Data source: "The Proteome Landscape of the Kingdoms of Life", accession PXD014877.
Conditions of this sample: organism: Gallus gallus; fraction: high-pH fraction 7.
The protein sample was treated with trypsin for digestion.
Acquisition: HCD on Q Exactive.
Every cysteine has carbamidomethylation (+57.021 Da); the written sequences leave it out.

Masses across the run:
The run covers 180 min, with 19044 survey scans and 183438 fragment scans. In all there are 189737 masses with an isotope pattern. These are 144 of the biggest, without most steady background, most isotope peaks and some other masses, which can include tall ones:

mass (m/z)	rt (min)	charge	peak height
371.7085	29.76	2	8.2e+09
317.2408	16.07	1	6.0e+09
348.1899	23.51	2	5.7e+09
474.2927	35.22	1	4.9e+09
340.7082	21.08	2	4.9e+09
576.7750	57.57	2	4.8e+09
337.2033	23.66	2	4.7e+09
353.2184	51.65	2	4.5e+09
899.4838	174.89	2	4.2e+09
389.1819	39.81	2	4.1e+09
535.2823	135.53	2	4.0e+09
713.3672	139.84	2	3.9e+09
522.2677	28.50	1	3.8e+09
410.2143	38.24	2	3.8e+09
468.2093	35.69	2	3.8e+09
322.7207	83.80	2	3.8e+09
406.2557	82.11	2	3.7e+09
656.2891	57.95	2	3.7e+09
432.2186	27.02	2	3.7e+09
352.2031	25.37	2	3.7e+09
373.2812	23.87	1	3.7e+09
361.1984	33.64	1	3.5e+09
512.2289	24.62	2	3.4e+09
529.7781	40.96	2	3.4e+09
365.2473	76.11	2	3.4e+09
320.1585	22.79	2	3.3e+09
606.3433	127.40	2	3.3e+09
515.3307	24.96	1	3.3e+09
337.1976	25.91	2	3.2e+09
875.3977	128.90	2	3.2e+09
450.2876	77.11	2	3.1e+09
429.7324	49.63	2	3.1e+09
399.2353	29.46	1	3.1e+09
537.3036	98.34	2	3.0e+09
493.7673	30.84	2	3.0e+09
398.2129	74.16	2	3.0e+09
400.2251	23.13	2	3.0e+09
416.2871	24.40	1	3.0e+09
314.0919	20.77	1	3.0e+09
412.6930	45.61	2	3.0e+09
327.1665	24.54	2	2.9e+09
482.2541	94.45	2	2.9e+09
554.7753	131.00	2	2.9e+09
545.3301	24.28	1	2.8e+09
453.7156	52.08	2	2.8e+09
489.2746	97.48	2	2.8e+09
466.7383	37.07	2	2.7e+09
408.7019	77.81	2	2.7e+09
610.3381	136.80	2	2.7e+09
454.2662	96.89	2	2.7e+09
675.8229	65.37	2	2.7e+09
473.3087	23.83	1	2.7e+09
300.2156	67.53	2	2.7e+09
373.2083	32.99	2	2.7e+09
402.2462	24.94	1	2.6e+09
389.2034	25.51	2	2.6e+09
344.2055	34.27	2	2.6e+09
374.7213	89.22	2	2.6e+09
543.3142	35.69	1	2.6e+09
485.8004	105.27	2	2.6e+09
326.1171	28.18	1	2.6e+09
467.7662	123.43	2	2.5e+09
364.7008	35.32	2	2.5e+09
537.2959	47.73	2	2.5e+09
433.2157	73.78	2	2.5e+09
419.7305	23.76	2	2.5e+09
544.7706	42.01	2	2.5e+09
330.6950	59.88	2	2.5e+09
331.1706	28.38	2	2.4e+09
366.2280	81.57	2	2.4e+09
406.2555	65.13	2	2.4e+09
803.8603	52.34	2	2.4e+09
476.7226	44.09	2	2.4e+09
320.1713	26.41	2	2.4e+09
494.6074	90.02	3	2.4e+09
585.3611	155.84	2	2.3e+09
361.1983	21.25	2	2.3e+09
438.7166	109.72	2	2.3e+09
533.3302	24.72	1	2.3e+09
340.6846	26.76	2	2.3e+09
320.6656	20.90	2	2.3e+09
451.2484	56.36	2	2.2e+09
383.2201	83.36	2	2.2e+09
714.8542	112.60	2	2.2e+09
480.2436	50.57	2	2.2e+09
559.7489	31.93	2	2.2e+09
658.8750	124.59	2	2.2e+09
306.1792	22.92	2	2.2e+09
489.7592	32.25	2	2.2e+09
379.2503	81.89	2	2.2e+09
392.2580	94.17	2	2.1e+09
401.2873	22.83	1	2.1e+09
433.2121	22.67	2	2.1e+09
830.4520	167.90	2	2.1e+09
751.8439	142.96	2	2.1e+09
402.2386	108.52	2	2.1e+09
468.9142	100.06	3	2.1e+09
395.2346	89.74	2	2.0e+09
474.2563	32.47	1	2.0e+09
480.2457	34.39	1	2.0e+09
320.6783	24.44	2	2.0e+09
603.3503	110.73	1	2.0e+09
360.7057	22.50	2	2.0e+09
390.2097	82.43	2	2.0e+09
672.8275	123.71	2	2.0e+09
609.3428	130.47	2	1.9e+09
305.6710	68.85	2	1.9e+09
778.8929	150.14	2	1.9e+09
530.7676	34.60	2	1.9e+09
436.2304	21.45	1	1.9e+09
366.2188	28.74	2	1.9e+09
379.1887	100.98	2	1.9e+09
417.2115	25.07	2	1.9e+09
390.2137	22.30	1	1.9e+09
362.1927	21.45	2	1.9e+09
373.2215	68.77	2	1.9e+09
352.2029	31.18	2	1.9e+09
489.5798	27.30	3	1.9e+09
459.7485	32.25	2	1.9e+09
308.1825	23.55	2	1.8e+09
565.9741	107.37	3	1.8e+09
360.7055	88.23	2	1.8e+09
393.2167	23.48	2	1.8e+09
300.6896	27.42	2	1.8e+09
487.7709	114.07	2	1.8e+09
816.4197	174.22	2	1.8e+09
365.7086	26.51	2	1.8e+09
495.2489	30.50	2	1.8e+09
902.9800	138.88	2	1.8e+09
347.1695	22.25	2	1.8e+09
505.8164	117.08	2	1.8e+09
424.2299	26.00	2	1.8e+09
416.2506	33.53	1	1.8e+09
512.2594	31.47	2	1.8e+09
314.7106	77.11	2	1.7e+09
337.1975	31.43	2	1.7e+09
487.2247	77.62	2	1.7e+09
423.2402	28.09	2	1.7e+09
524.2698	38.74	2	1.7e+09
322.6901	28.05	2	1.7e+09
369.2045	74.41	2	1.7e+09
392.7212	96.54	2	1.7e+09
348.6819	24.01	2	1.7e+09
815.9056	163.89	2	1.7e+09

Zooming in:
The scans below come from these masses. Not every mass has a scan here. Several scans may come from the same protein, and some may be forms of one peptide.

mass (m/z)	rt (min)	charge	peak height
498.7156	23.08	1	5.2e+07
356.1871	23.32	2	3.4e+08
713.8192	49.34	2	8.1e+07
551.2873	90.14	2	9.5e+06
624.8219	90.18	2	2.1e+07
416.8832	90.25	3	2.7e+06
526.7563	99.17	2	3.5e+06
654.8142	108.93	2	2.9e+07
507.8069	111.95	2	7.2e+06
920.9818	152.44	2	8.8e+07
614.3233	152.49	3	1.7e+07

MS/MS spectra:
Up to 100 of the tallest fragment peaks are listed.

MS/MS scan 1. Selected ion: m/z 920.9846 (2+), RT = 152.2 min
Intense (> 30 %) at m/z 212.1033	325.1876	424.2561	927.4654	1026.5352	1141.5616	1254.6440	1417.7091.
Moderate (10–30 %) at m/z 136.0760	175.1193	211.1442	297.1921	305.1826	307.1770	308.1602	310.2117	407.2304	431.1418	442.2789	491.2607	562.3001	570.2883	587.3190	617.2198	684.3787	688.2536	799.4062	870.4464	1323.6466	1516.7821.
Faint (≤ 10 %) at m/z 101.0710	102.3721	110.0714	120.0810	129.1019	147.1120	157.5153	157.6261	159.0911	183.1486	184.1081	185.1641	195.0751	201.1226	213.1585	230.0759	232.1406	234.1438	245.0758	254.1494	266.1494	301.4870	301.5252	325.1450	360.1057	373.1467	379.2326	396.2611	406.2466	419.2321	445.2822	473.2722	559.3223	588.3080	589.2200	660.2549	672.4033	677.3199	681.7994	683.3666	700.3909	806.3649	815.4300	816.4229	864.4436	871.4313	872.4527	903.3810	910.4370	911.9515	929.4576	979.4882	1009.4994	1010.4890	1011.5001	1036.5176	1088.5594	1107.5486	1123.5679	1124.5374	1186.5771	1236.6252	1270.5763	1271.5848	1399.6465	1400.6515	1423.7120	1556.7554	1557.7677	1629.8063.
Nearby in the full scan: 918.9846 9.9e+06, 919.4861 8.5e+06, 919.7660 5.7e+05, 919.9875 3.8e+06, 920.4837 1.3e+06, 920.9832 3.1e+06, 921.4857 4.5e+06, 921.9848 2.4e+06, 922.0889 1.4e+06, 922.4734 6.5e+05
Fragment assignments: 175.1193 -> y1 +R; 232.1406 -> y2 +G; 442.2789 -> y4 +PL; 684.3787 -> y6 +NQ; 799.4062 -> y7 +D; 870.4464 -> y8 +A; 927.4654 -> y9 +G; 1026.5352 -> y10 +V; 1141.5616 -> y11 +D; 1254.6440 -> y12 +L; 1417.7091 -> y13 +Y; 1516.7821 -> y14 +V; 212.1033 -> b2 +NP; 325.1876 -> b3 +L; 424.2561 -> b4 +V; 587.3190 -> b5 +Y; 815.4300 -> b7 +LD; 910.4370 -> y9-NH3; 1009.4994 -> y10-NH3; 1124.5374 -> y11-NH3; 1236.6252 -> y12-H2O; 195.0751 -> b2-NH3; 307.1770 -> b3-H2O; 308.1602 -> b3-NH3; 406.2466 -> b4-H2O; 407.2304 -> b4-NH3; 570.2883 -> b5-NH3; 184.1081 -> a2; 297.1921 -> a3; 396.2611 -> a4; 559.3223 -> a5; 183.1486 -> PL-CO internal; 185.1641 -> LV-CO internal; 211.1442 -> PL internal; 213.1585 -> LV internal; 230.0759 -> DN internal; 310.2117 -> PLV internal; 101.0710 -> immonium Q; 136.0760 -> immonium Y
Best match: NPLVYLDVGADNQPLGR
Posterior probability: 99%

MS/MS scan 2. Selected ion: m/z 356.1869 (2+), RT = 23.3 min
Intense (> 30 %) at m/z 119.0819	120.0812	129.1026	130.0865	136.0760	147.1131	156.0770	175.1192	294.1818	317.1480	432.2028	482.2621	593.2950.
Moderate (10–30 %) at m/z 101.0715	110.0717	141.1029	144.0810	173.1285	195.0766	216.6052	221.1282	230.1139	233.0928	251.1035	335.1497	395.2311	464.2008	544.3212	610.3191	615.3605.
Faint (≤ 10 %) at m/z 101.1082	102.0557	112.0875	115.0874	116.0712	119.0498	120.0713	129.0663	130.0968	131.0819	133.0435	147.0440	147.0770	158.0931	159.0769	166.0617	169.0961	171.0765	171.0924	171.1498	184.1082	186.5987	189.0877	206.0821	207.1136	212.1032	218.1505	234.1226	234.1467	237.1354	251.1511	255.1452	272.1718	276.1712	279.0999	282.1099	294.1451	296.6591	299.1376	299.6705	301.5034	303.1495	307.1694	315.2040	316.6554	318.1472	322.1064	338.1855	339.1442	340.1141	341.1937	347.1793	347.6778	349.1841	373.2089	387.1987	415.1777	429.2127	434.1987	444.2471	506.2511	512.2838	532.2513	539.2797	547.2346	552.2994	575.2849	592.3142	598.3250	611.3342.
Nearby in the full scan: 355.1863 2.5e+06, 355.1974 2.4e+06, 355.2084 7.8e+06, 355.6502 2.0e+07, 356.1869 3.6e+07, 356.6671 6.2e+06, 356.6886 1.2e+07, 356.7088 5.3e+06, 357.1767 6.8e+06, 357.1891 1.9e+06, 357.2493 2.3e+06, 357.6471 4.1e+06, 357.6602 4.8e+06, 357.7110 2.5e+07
Fragment assignments: -
Best match: no reliable match

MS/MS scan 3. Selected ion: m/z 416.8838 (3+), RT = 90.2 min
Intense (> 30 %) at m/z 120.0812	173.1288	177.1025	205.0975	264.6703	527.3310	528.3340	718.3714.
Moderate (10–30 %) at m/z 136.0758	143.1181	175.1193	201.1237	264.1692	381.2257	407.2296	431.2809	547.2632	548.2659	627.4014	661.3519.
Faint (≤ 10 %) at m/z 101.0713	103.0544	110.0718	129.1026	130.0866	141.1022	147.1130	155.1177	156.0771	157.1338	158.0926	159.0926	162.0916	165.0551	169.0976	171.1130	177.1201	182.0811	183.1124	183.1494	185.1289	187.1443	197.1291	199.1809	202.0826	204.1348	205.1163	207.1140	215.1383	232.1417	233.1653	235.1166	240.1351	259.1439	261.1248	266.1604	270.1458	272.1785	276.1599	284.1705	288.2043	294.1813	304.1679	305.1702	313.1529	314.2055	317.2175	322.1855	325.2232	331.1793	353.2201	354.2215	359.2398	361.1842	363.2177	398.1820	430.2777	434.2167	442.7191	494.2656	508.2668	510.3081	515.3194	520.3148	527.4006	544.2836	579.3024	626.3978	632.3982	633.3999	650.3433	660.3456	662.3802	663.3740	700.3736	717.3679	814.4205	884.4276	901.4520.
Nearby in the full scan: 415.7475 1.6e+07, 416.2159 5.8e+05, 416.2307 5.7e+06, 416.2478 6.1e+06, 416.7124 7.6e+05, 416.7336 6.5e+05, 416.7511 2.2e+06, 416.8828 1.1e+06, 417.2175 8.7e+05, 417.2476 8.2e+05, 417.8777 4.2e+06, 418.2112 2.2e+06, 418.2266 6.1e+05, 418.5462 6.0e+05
Fragment assignments: 147.1130 -> y1 +K; 284.1705 -> y2 +H; 381.2257 -> y3 +P; 544.2836 -> y4 +Y; 322.1855 -> y5^2+ +V; 700.3736 -> y6 +G; 814.4205 -> y7 +N; 901.4520 -> y8 +S; 129.1026 -> y1-H2O; 130.0866 -> y1-NH3; 266.1604 -> y2-H2O; 884.4276 -> y8-NH3; 442.7191 -> y8-NH3^2+; 207.1140 -> a2; 110.0718 -> immonium H; 120.0812 -> immonium F; 136.0758 -> immonium Y
Best match: FSLSNGVYPHK
Posterior probability: 98%

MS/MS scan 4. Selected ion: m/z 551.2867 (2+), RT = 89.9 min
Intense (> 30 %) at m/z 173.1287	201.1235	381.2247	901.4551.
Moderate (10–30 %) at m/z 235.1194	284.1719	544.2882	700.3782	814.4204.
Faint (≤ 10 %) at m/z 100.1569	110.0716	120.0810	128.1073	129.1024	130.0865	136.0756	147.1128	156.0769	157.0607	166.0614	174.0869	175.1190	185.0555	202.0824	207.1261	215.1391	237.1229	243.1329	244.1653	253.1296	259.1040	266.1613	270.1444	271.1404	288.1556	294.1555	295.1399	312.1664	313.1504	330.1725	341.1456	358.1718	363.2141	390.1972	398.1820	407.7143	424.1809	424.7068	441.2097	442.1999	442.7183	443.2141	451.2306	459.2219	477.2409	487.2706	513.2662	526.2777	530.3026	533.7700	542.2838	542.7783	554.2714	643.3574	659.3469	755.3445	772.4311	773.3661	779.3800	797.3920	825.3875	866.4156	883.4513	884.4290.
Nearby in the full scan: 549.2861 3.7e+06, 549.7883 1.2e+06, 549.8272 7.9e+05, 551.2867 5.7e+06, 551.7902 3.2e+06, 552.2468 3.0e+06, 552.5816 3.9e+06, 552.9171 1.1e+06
Relative to scan 3, this peptide measures about 147.07 Da lighter. Shared peaks include scan 3's y1, y2, y3, y4, y6, y7 and y8.
Fragment assignments: 147.1128 -> y1 +K; 284.1719 -> y2 +H; 381.2247 -> y3 +P; 544.2882 -> y4 +Y; 643.3574 -> y5 +V; 700.3782 -> y6 +G; 814.4204 -> y7 +N; 407.7143 -> y7^2+; 901.4551 -> y8 +S; 451.2306 -> y8^2+; 201.1235 -> b2 +SL; 288.1556 -> b3 +S; 459.2219 -> b5 +NG; 129.1024 -> y1-H2O; 130.0865 -> y1-NH3; 266.1613 -> y2-H2O; 363.2141 -> y3-H2O; 526.2777 -> y4-H2O; 797.3920 -> y7-NH3; 883.4513 -> y8-H2O; 884.4290 -> y8-NH3; 442.7183 -> y8-NH3^2+; 270.1444 -> b3-H2O; 441.2097 -> b5-H2O; 173.1287 -> a2; 542.2838 -> parent-H2O^2+; 542.7783 -> parent-NH3^2+; 174.0869 -> SN-CO internal; 202.0824 -> SN internal; 207.1261 -> PH-CO internal; 235.1194 -> PH internal; 259.1040 -> SNG internal; 271.1404 -> NGV internal; 358.1718 -> SNGV internal; 398.1820 -> YPH internal; 110.0716 -> immonium H; 136.0756 -> immonium Y
Best match: SLSNGVYPHK
Posterior probability: 99%

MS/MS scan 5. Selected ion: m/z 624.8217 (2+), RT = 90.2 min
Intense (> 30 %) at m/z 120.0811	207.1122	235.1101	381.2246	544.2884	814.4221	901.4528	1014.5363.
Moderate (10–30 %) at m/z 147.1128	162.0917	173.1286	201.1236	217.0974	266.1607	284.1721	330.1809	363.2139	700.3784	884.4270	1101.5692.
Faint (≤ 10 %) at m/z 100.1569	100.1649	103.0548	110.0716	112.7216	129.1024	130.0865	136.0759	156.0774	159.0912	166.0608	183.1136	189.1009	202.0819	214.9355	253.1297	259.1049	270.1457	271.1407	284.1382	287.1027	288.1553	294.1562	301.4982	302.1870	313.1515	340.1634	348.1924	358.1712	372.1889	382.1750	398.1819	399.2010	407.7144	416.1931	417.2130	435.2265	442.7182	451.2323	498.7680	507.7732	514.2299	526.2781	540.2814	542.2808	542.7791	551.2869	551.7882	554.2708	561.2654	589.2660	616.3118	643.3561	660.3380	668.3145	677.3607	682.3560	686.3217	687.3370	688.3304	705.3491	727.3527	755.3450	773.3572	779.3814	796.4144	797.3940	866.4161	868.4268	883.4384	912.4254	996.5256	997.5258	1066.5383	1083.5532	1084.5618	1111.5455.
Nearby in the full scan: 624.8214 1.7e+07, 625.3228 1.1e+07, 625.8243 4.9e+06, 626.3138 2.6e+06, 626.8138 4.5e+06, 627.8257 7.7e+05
Same neutral mass as scan 3, at another charge and at about the same time. The peaks in common include scan 3's y1, y2, y3, y4, y6, y7 and y8.
Fragment assignments: 147.1128 -> y1 +K; 284.1721 -> y2 +H; 381.2246 -> y3 +P; 544.2884 -> y4 +Y; 643.3561 -> y5 +V; 700.3784 -> y6 +G; 814.4221 -> y7 +N; 407.7144 -> y7^2+; 901.4528 -> y8 +S; 451.2323 -> y8^2+; 1014.5363 -> y9 +L; 507.7732 -> y9^2+; 1101.5692 -> y10 +S; 551.2869 -> y10^2+; 235.1101 -> b2 +FS; 348.1924 -> b3 +L; 435.2265 -> b4 +S; 868.4268 -> b8; 129.1024 -> y1-H2O; 130.0865 -> y1-NH3; 266.1607 -> y2-H2O; 363.2139 -> y3-H2O; 526.2781 -> y4-H2O; 797.3940 -> y7-NH3; 399.2010 -> y7-NH3^2+; 883.4384 -> y8-H2O; 884.4270 -> y8-NH3; 442.7182 -> y8-NH3^2+; 996.5256 -> y9-H2O; 498.7680 -> y9-H2O^2+; 1083.5532 -> y10-H2O; 542.2808 -> y10-H2O^2+; 542.7791 -> y10-NH3^2+; 217.0974 -> b2-H2O; 330.1809 -> b3-H2O; 417.2130 -> b4-H2O; 589.2660 -> b6-NH3; 688.3304 -> b7-NH3; 207.1122 -> a2; 616.3118 -> parent-NH3^2+; 173.1286 -> SL-CO internal; 183.1136 -> SL-H2O internal; 201.1236 -> SL internal; 202.0819 -> SN internal; 259.1049 -> SNG internal; 270.1457 -> SLS-H2O internal; 271.1407 -> NGV internal; 288.1553 -> SLS internal; 358.1712 -> SNGV internal; 372.1889 -> LSNG internal; 398.1819 -> YPH internal; 110.0716 -> immonium H; 120.0811 -> immonium F; 136.0759 -> immonium Y; 551.7882 -> y10^2+ isotope
Best match: FSLSNGVYPHK
Posterior probability: 99%

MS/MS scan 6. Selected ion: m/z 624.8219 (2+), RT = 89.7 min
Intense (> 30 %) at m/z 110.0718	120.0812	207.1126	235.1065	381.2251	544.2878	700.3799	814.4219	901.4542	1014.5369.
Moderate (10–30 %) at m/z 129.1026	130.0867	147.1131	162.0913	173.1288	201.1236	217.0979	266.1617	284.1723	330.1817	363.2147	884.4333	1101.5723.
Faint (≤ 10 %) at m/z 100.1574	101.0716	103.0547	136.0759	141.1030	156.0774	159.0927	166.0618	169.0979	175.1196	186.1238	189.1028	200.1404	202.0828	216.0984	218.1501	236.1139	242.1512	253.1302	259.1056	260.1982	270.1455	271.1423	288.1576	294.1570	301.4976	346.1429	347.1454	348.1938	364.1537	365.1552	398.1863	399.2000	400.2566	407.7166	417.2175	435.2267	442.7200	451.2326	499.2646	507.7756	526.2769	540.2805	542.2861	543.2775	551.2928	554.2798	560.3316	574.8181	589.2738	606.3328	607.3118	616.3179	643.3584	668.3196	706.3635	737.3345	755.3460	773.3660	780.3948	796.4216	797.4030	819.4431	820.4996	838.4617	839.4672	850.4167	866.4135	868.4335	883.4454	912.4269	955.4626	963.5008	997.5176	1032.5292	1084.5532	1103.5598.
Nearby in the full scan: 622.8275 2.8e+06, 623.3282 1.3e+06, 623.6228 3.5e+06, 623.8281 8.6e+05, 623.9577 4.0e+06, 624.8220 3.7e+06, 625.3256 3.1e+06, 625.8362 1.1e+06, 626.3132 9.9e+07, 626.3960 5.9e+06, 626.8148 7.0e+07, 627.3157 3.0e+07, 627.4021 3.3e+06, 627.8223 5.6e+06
Same neutral mass as scan 3, at another charge. Shared peaks include scan 3's y1, y2, y3, y4, y6, y7 and y8.
Fragment assignments: 147.1131 -> y1 +K; 284.1723 -> y2 +H; 381.2251 -> y3 +P; 544.2878 -> y4 +Y; 643.3584 -> y5 +V; 700.3799 -> y6 +G; 814.4219 -> y7 +N; 407.7166 -> y7^2+; 901.4542 -> y8 +S; 451.2326 -> y8^2+; 1014.5369 -> y9 +L; 507.7756 -> y9^2+; 1101.5723 -> y10 +S; 551.2928 -> y10^2+; 235.1065 -> b2 +FS; 348.1938 -> b3 +L; 435.2267 -> b4 +S; 868.4335 -> b8; 129.1026 -> y1-H2O; 130.0867 -> y1-NH3; 266.1617 -> y2-H2O; 363.2147 -> y3-H2O; 526.2769 -> y4-H2O; 797.4030 -> y7-NH3; 399.2000 -> y7-NH3^2+; 883.4454 -> y8-H2O; 884.4333 -> y8-NH3; 442.7200 -> y8-NH3^2+; 997.5176 -> y9-NH3; 499.2646 -> y9-NH3^2+; 1084.5532 -> y10-NH3; 542.2861 -> y10-H2O^2+; 217.0979 -> b2-H2O; 330.1817 -> b3-H2O; 417.2175 -> b4-H2O; 850.4167 -> b8-H2O; 207.1126 -> a2; 616.3179 -> parent-NH3^2+; 173.1288 -> SL-CO internal; 201.1236 -> SL internal; 202.0828 -> SN internal; 259.1056 -> SNG internal; 270.1455 -> SLS-H2O internal; 271.1423 -> NGV internal; 288.1576 -> SLS internal; 398.1863 -> YPH internal; 110.0718 -> immonium H; 120.0812 -> immonium F; 136.0759 -> immonium Y
Best match: FSLSNGVYPHK
Posterior probability: 99%

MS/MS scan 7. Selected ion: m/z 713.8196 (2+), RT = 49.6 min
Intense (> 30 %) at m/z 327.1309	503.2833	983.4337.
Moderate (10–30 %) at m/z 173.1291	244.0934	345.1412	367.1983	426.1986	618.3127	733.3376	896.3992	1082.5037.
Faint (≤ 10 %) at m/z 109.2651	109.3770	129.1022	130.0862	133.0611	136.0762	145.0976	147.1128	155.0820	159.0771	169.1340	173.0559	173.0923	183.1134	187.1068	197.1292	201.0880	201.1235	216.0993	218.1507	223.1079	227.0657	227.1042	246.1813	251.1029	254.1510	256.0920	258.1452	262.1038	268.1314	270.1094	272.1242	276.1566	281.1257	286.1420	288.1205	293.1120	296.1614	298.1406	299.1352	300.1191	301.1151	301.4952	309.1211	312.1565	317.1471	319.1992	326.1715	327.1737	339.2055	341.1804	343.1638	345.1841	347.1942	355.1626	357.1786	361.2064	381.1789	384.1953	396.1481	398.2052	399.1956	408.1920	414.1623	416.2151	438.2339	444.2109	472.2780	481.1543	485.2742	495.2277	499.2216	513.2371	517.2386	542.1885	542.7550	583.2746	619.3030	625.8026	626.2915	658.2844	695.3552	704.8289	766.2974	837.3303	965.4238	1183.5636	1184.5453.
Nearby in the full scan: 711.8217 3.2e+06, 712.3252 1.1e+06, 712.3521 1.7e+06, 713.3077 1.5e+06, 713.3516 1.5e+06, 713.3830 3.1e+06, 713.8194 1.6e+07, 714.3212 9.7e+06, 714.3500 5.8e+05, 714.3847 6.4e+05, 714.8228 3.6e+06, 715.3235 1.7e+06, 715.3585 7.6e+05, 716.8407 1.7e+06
Fragment assignments: 147.1128 -> y1 +K; 218.1507 -> y2 +A; 319.1992 -> y3 +T; 503.2833 -> y5 +PS; 618.3127 -> y6 +D; 733.3376 -> y7 +D; 896.3992 -> y8 +Y; 983.4337 -> y9 +S; 1082.5037 -> y10 +V; 173.0559 -> b2 +GD; 244.0934 -> b3 +A; 345.1412 -> b4 +T; 444.2109 -> b5 +V; 129.1022 -> y1-H2O; 130.0862 -> y1-NH3; 201.1235 -> y2-NH3; 485.2742 -> y5-H2O; 965.4238 -> y9-H2O; 583.2746 -> y11-H2O^2+; 327.1309 -> b4-H2O; 426.1986 -> b5-H2O; 513.2371 -> b6-H2O; 216.0993 -> a3; 317.1471 -> a4; 416.2151 -> a5; 145.0976 -> AT-CO internal; 155.0820 -> AT-H2O internal; 173.0923 -> AT internal; 187.1068 -> VS internal; 223.1079 -> SY-CO internal; 251.1029 -> SY internal; 268.1314 -> PST-H2O internal; 270.1094 -> DAT-H2O internal; 286.1420 -> PST internal; 288.1205 -> DAT internal; 300.1191 -> DPS internal; 357.1786 -> PSTA internal; 481.1543 -> SYDD internal; 136.0762 -> immonium Y
Best match: GDATVSYDDPSTAK
Posterior probability: 99%

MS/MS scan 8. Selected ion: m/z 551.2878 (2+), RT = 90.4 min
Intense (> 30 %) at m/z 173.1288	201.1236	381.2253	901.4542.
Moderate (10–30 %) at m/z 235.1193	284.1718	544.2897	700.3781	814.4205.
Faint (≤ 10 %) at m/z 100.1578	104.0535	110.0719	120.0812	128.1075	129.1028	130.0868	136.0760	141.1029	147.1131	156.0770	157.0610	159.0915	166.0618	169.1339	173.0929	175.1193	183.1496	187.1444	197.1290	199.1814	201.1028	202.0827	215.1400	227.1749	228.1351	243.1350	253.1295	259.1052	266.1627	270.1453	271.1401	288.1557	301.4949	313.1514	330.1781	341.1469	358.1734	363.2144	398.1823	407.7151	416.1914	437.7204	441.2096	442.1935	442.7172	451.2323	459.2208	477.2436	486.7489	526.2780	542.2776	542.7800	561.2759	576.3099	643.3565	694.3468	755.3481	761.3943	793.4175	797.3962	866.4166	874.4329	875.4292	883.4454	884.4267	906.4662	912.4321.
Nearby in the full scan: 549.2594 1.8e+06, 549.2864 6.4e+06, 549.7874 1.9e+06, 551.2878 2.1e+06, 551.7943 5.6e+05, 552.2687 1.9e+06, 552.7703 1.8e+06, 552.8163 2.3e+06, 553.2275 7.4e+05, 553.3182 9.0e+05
Same precursor as scan 4. Recurring here: that scan's y3, y4, y5, y6, y7, y7^2+, y8 and y8^2+.
Fragment assignments: 147.1131 -> y1 +K; 284.1718 -> y2 +H; 381.2253 -> y3 +P; 544.2897 -> y4 +Y; 643.3565 -> y5 +V; 700.3781 -> y6 +G; 814.4205 -> y7 +N; 407.7151 -> y7^2+; 901.4542 -> y8 +S; 451.2323 -> y8^2+; 201.1236 -> b2 +SL; 288.1557 -> b3 +S; 459.2208 -> b5 +NG; 129.1028 -> y1-H2O; 130.0868 -> y1-NH3; 266.1627 -> y2-H2O; 363.2144 -> y3-H2O; 526.2780 -> y4-H2O; 797.3962 -> y7-NH3; 883.4454 -> y8-H2O; 884.4267 -> y8-NH3; 442.7172 -> y8-NH3^2+; 270.1453 -> b3-H2O; 441.2096 -> b5-H2O; 442.1935 -> b5-NH3; 173.1288 -> a2; 542.7800 -> parent-NH3^2+; 202.0827 -> SN internal; 235.1193 -> PH internal; 259.1052 -> SNG internal; 271.1401 -> NGV internal; 358.1734 -> SNGV internal; 398.1823 -> YPH internal; 110.0719 -> immonium H; 136.0760 -> immonium Y
Best match: SLSNGVYPHK
Posterior probability: 99%

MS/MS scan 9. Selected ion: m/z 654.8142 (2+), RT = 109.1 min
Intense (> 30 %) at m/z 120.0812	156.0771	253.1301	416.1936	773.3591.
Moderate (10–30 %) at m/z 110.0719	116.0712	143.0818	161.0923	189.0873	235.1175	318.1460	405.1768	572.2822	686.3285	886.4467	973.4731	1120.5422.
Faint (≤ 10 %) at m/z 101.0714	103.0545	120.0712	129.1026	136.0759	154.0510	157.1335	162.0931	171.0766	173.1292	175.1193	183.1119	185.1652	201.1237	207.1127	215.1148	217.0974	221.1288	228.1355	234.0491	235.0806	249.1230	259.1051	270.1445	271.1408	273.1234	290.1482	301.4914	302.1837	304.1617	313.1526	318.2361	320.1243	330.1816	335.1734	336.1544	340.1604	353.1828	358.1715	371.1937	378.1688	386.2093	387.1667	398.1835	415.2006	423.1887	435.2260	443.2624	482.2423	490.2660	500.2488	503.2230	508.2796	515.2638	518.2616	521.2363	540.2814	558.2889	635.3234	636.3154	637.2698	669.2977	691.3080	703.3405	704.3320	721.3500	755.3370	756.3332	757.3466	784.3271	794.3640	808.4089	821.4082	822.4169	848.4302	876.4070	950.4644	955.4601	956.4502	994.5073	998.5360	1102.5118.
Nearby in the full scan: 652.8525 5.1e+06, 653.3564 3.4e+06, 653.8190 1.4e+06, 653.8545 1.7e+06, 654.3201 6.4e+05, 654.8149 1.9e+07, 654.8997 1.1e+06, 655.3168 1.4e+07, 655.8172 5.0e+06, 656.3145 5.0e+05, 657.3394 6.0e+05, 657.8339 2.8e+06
Fragment assignments: 156.0771 -> y1 +H; 253.1301 -> y2 +P; 416.1936 -> y3 +Y; 515.2638 -> y4 +V; 572.2822 -> y5 +G; 686.3285 -> y6 +N; 773.3591 -> y7 +S; 886.4467 -> y8 +L; 973.4731 -> y9 +S; 1120.5422 -> y10 +F; 189.0873 -> b2 +ST; 336.1544 -> b3 +F; 423.1887 -> b4 +S; 794.3640 -> b8; 235.1175 -> y2-H2O; 398.1835 -> y3-H2O; 669.2977 -> y6-NH3; 756.3332 -> y7-NH3; 955.4601 -> y9-H2O; 956.4502 -> y9-NH3; 171.0766 -> b2-H2O; 318.1460 -> b3-H2O; 405.1768 -> b4-H2O; 518.2616 -> b5-H2O; 876.4070 -> b9-NH3; 161.0923 -> a2; 173.1292 -> SL-CO internal; 183.1119 -> SL-H2O internal; 201.1237 -> SL internal; 221.1288 -> TF-CO internal; 249.1230 -> TF internal; 259.1051 -> SNG internal; 271.1408 -> NGV internal; 358.1715 -> SNGV internal; 435.2260 -> FSLS internal; 110.0719 -> immonium H; 120.0812 -> immonium F; 136.0759 -> immonium Y
Best match: STFSLSNGVYPH
Posterior probability: 99%

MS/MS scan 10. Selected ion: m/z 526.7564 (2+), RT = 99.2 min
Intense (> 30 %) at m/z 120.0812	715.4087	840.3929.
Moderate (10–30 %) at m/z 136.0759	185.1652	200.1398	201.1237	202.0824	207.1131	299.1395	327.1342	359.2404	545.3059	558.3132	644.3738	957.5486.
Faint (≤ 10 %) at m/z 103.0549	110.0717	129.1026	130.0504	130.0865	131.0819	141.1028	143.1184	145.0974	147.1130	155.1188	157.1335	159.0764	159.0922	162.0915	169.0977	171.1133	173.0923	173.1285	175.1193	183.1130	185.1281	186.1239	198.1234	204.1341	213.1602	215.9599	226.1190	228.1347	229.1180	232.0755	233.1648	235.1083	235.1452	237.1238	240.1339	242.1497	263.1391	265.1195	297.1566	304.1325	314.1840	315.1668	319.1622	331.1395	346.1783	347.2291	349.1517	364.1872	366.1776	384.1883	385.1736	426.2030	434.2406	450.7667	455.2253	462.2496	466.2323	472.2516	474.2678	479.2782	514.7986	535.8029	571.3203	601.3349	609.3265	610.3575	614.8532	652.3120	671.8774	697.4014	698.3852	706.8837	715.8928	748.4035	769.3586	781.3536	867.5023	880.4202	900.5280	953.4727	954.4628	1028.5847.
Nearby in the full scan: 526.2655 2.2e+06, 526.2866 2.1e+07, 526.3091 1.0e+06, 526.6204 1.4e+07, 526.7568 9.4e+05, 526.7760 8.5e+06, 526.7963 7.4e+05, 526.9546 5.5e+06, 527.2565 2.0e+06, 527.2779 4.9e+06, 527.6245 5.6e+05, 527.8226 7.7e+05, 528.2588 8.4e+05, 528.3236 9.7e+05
Fragment assignments: 147.1130 -> y1 +K; 204.1341 -> y2 +G; 319.1622 -> y3 +D; 466.2323 -> y4 +F; 652.3120 -> y5 +W; 781.3536 -> y6 +E; 880.4202 -> y7 +V; 173.0923 -> b2 +TA; 129.1026 -> y1-H2O; 130.0865 -> y1-NH3; 186.1239 -> y2-H2O; 145.0974 -> a2; 120.0812 -> immonium F; 159.0922 -> immonium W
Best match: TAVEWFDGK
Posterior probability: 99%
Probable second peptide in the scan: VIACFDSLK, 2+, precursor 526.78. Ions: 213.1602 -> b2; 347.2291 -> y3; 609.3265 -> y5; 769.3586 -> y6; 840.3929 -> y7; 953.4727 -> y8

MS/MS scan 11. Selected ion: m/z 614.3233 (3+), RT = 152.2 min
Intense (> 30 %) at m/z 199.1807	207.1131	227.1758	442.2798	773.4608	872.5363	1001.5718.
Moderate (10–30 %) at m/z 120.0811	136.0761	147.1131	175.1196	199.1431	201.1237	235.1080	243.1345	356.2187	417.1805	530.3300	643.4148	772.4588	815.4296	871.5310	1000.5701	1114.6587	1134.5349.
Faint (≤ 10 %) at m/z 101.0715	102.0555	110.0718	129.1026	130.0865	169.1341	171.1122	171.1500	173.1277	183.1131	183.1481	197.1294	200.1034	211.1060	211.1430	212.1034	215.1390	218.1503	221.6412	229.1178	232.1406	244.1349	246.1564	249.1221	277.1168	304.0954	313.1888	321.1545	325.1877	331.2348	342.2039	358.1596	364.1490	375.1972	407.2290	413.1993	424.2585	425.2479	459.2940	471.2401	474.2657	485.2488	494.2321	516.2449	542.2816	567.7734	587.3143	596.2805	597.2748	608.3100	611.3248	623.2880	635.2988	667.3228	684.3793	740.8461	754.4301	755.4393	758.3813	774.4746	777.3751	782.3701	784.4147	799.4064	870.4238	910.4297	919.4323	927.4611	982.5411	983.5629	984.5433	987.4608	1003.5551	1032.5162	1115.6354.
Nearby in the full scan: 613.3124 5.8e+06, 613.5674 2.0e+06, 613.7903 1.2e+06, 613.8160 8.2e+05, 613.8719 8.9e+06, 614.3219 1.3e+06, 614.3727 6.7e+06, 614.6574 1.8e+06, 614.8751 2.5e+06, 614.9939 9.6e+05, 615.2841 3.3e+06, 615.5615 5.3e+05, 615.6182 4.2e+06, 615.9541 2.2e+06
The same neutral mass as scan 1, at another charge and at about the same time. The peaks in common include that scan's b5, b7, y1, y2, y4, y6, y7 and y9.
Fragment assignments: 175.1196 -> y1 +R; 232.1406 -> y2 +G; 442.2798 -> y4 +PL; 221.6412 -> y4^2+; 684.3793 -> y6 +NQ; 799.4064 -> y7 +D; 927.4611 -> y9 +GA; 212.1034 -> b2 +NP; 325.1877 -> b3 +L; 424.2585 -> b4 +V; 587.3143 -> b5 +Y; 815.4296 -> b7 +LD; 425.2479 -> y4-NH3; 782.3701 -> y7-NH3; 910.4297 -> y9-NH3; 407.2290 -> b4-NH3; 101.0715 -> immonium Q; 136.0761 -> immonium Y
Best match: NPLVYLDVGADNQPLGR
Posterior probability: 90%
Probable second peptide in the scan: LLEVELAQLAK, 2+, precursor 613.87. Ions: 147.1131 -> y1; 218.1503 -> y2; 227.1758 -> b2; 331.2348 -> y3; 356.2187 -> b3; 459.2940 -> y4; 530.3300 -> y5; 643.4148 -> y6; 772.4588 -> y7; 871.5310 -> y8; 1000.5701 -> y9

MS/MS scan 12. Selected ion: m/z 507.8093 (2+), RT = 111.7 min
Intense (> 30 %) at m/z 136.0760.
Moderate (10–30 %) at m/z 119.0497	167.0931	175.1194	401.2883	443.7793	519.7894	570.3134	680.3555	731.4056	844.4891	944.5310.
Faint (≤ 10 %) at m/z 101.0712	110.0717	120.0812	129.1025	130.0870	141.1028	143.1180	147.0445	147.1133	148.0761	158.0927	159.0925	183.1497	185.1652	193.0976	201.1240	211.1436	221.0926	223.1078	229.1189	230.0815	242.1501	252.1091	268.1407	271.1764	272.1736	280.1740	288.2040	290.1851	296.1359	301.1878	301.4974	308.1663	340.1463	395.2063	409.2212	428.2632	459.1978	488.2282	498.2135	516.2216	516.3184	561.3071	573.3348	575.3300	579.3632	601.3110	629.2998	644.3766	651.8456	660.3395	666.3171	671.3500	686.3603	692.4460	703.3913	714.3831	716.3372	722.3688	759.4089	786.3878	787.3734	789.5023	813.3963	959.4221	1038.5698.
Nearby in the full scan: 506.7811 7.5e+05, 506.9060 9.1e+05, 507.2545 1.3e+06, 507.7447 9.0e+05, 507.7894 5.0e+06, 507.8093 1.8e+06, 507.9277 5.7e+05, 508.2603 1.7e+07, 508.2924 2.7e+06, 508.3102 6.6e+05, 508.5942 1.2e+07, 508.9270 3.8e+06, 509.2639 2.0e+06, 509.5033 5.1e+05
Fragment assignments: 175.1194 -> y1 +R; 288.2040 -> y2 +L; 401.2883 -> y3 +L; 516.3184 -> y4 +D; 443.7793 -> y7^2+ +LTR; 242.1501 -> b2 +QL; 158.0927 -> y1-NH3; 271.1764 -> y2-NH3; 101.0712 -> a1
Best match: QLTRDLLR
Posterior probability: 90%
Could also be: AGPPPPPLLR (confidence 10%)
More than one peptide fits the precursor and some of the fragments.

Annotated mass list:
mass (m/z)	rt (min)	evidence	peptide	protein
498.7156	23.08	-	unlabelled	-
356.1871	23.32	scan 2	unlabelled	-
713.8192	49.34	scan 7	GDATVSYDDPSTAK	EWSR1
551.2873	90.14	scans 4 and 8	SLSNGVYPHK	60S ribosomal protein L6 (Q8UWG7)
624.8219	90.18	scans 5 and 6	FSLSNGVYPHK	60S ribosomal protein L6 (Q8UWG7)
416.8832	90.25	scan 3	FSLSNGVYPHK	60S ribosomal protein L6 (Q8UWG7)
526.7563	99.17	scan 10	TAVEWFDGK	EWSR1
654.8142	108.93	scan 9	STFSLSNGVYPH	60S ribosomal protein L6 (Q8UWG7)
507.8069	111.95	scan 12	QLTRDLLR	SLC25A22
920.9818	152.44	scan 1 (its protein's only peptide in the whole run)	NPLVYLDVGADNQPLGR	Peptidyl-prolyl cis-trans isomerase (Q5ZMJ0) (rests on one peptide)
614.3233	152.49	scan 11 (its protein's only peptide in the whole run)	NPLVYLDVGADNQPLGR	Peptidyl-prolyl cis-trans isomerase (Q5ZMJ0) (rests on one peptide)

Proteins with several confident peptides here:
- Scans 3, 4, 5, 6, 8 and 9: 3 peptides of 60S ribosomal protein L6 (Q8UWG7). These scans cover residues 283-295 of its 298 residues.
- Scans 7 and 10: 2 peptides of EWS RNA binding protein 1 (EWSR1, A0A8V0X7E7). These scans cover residues 433-455 of its 688 residues.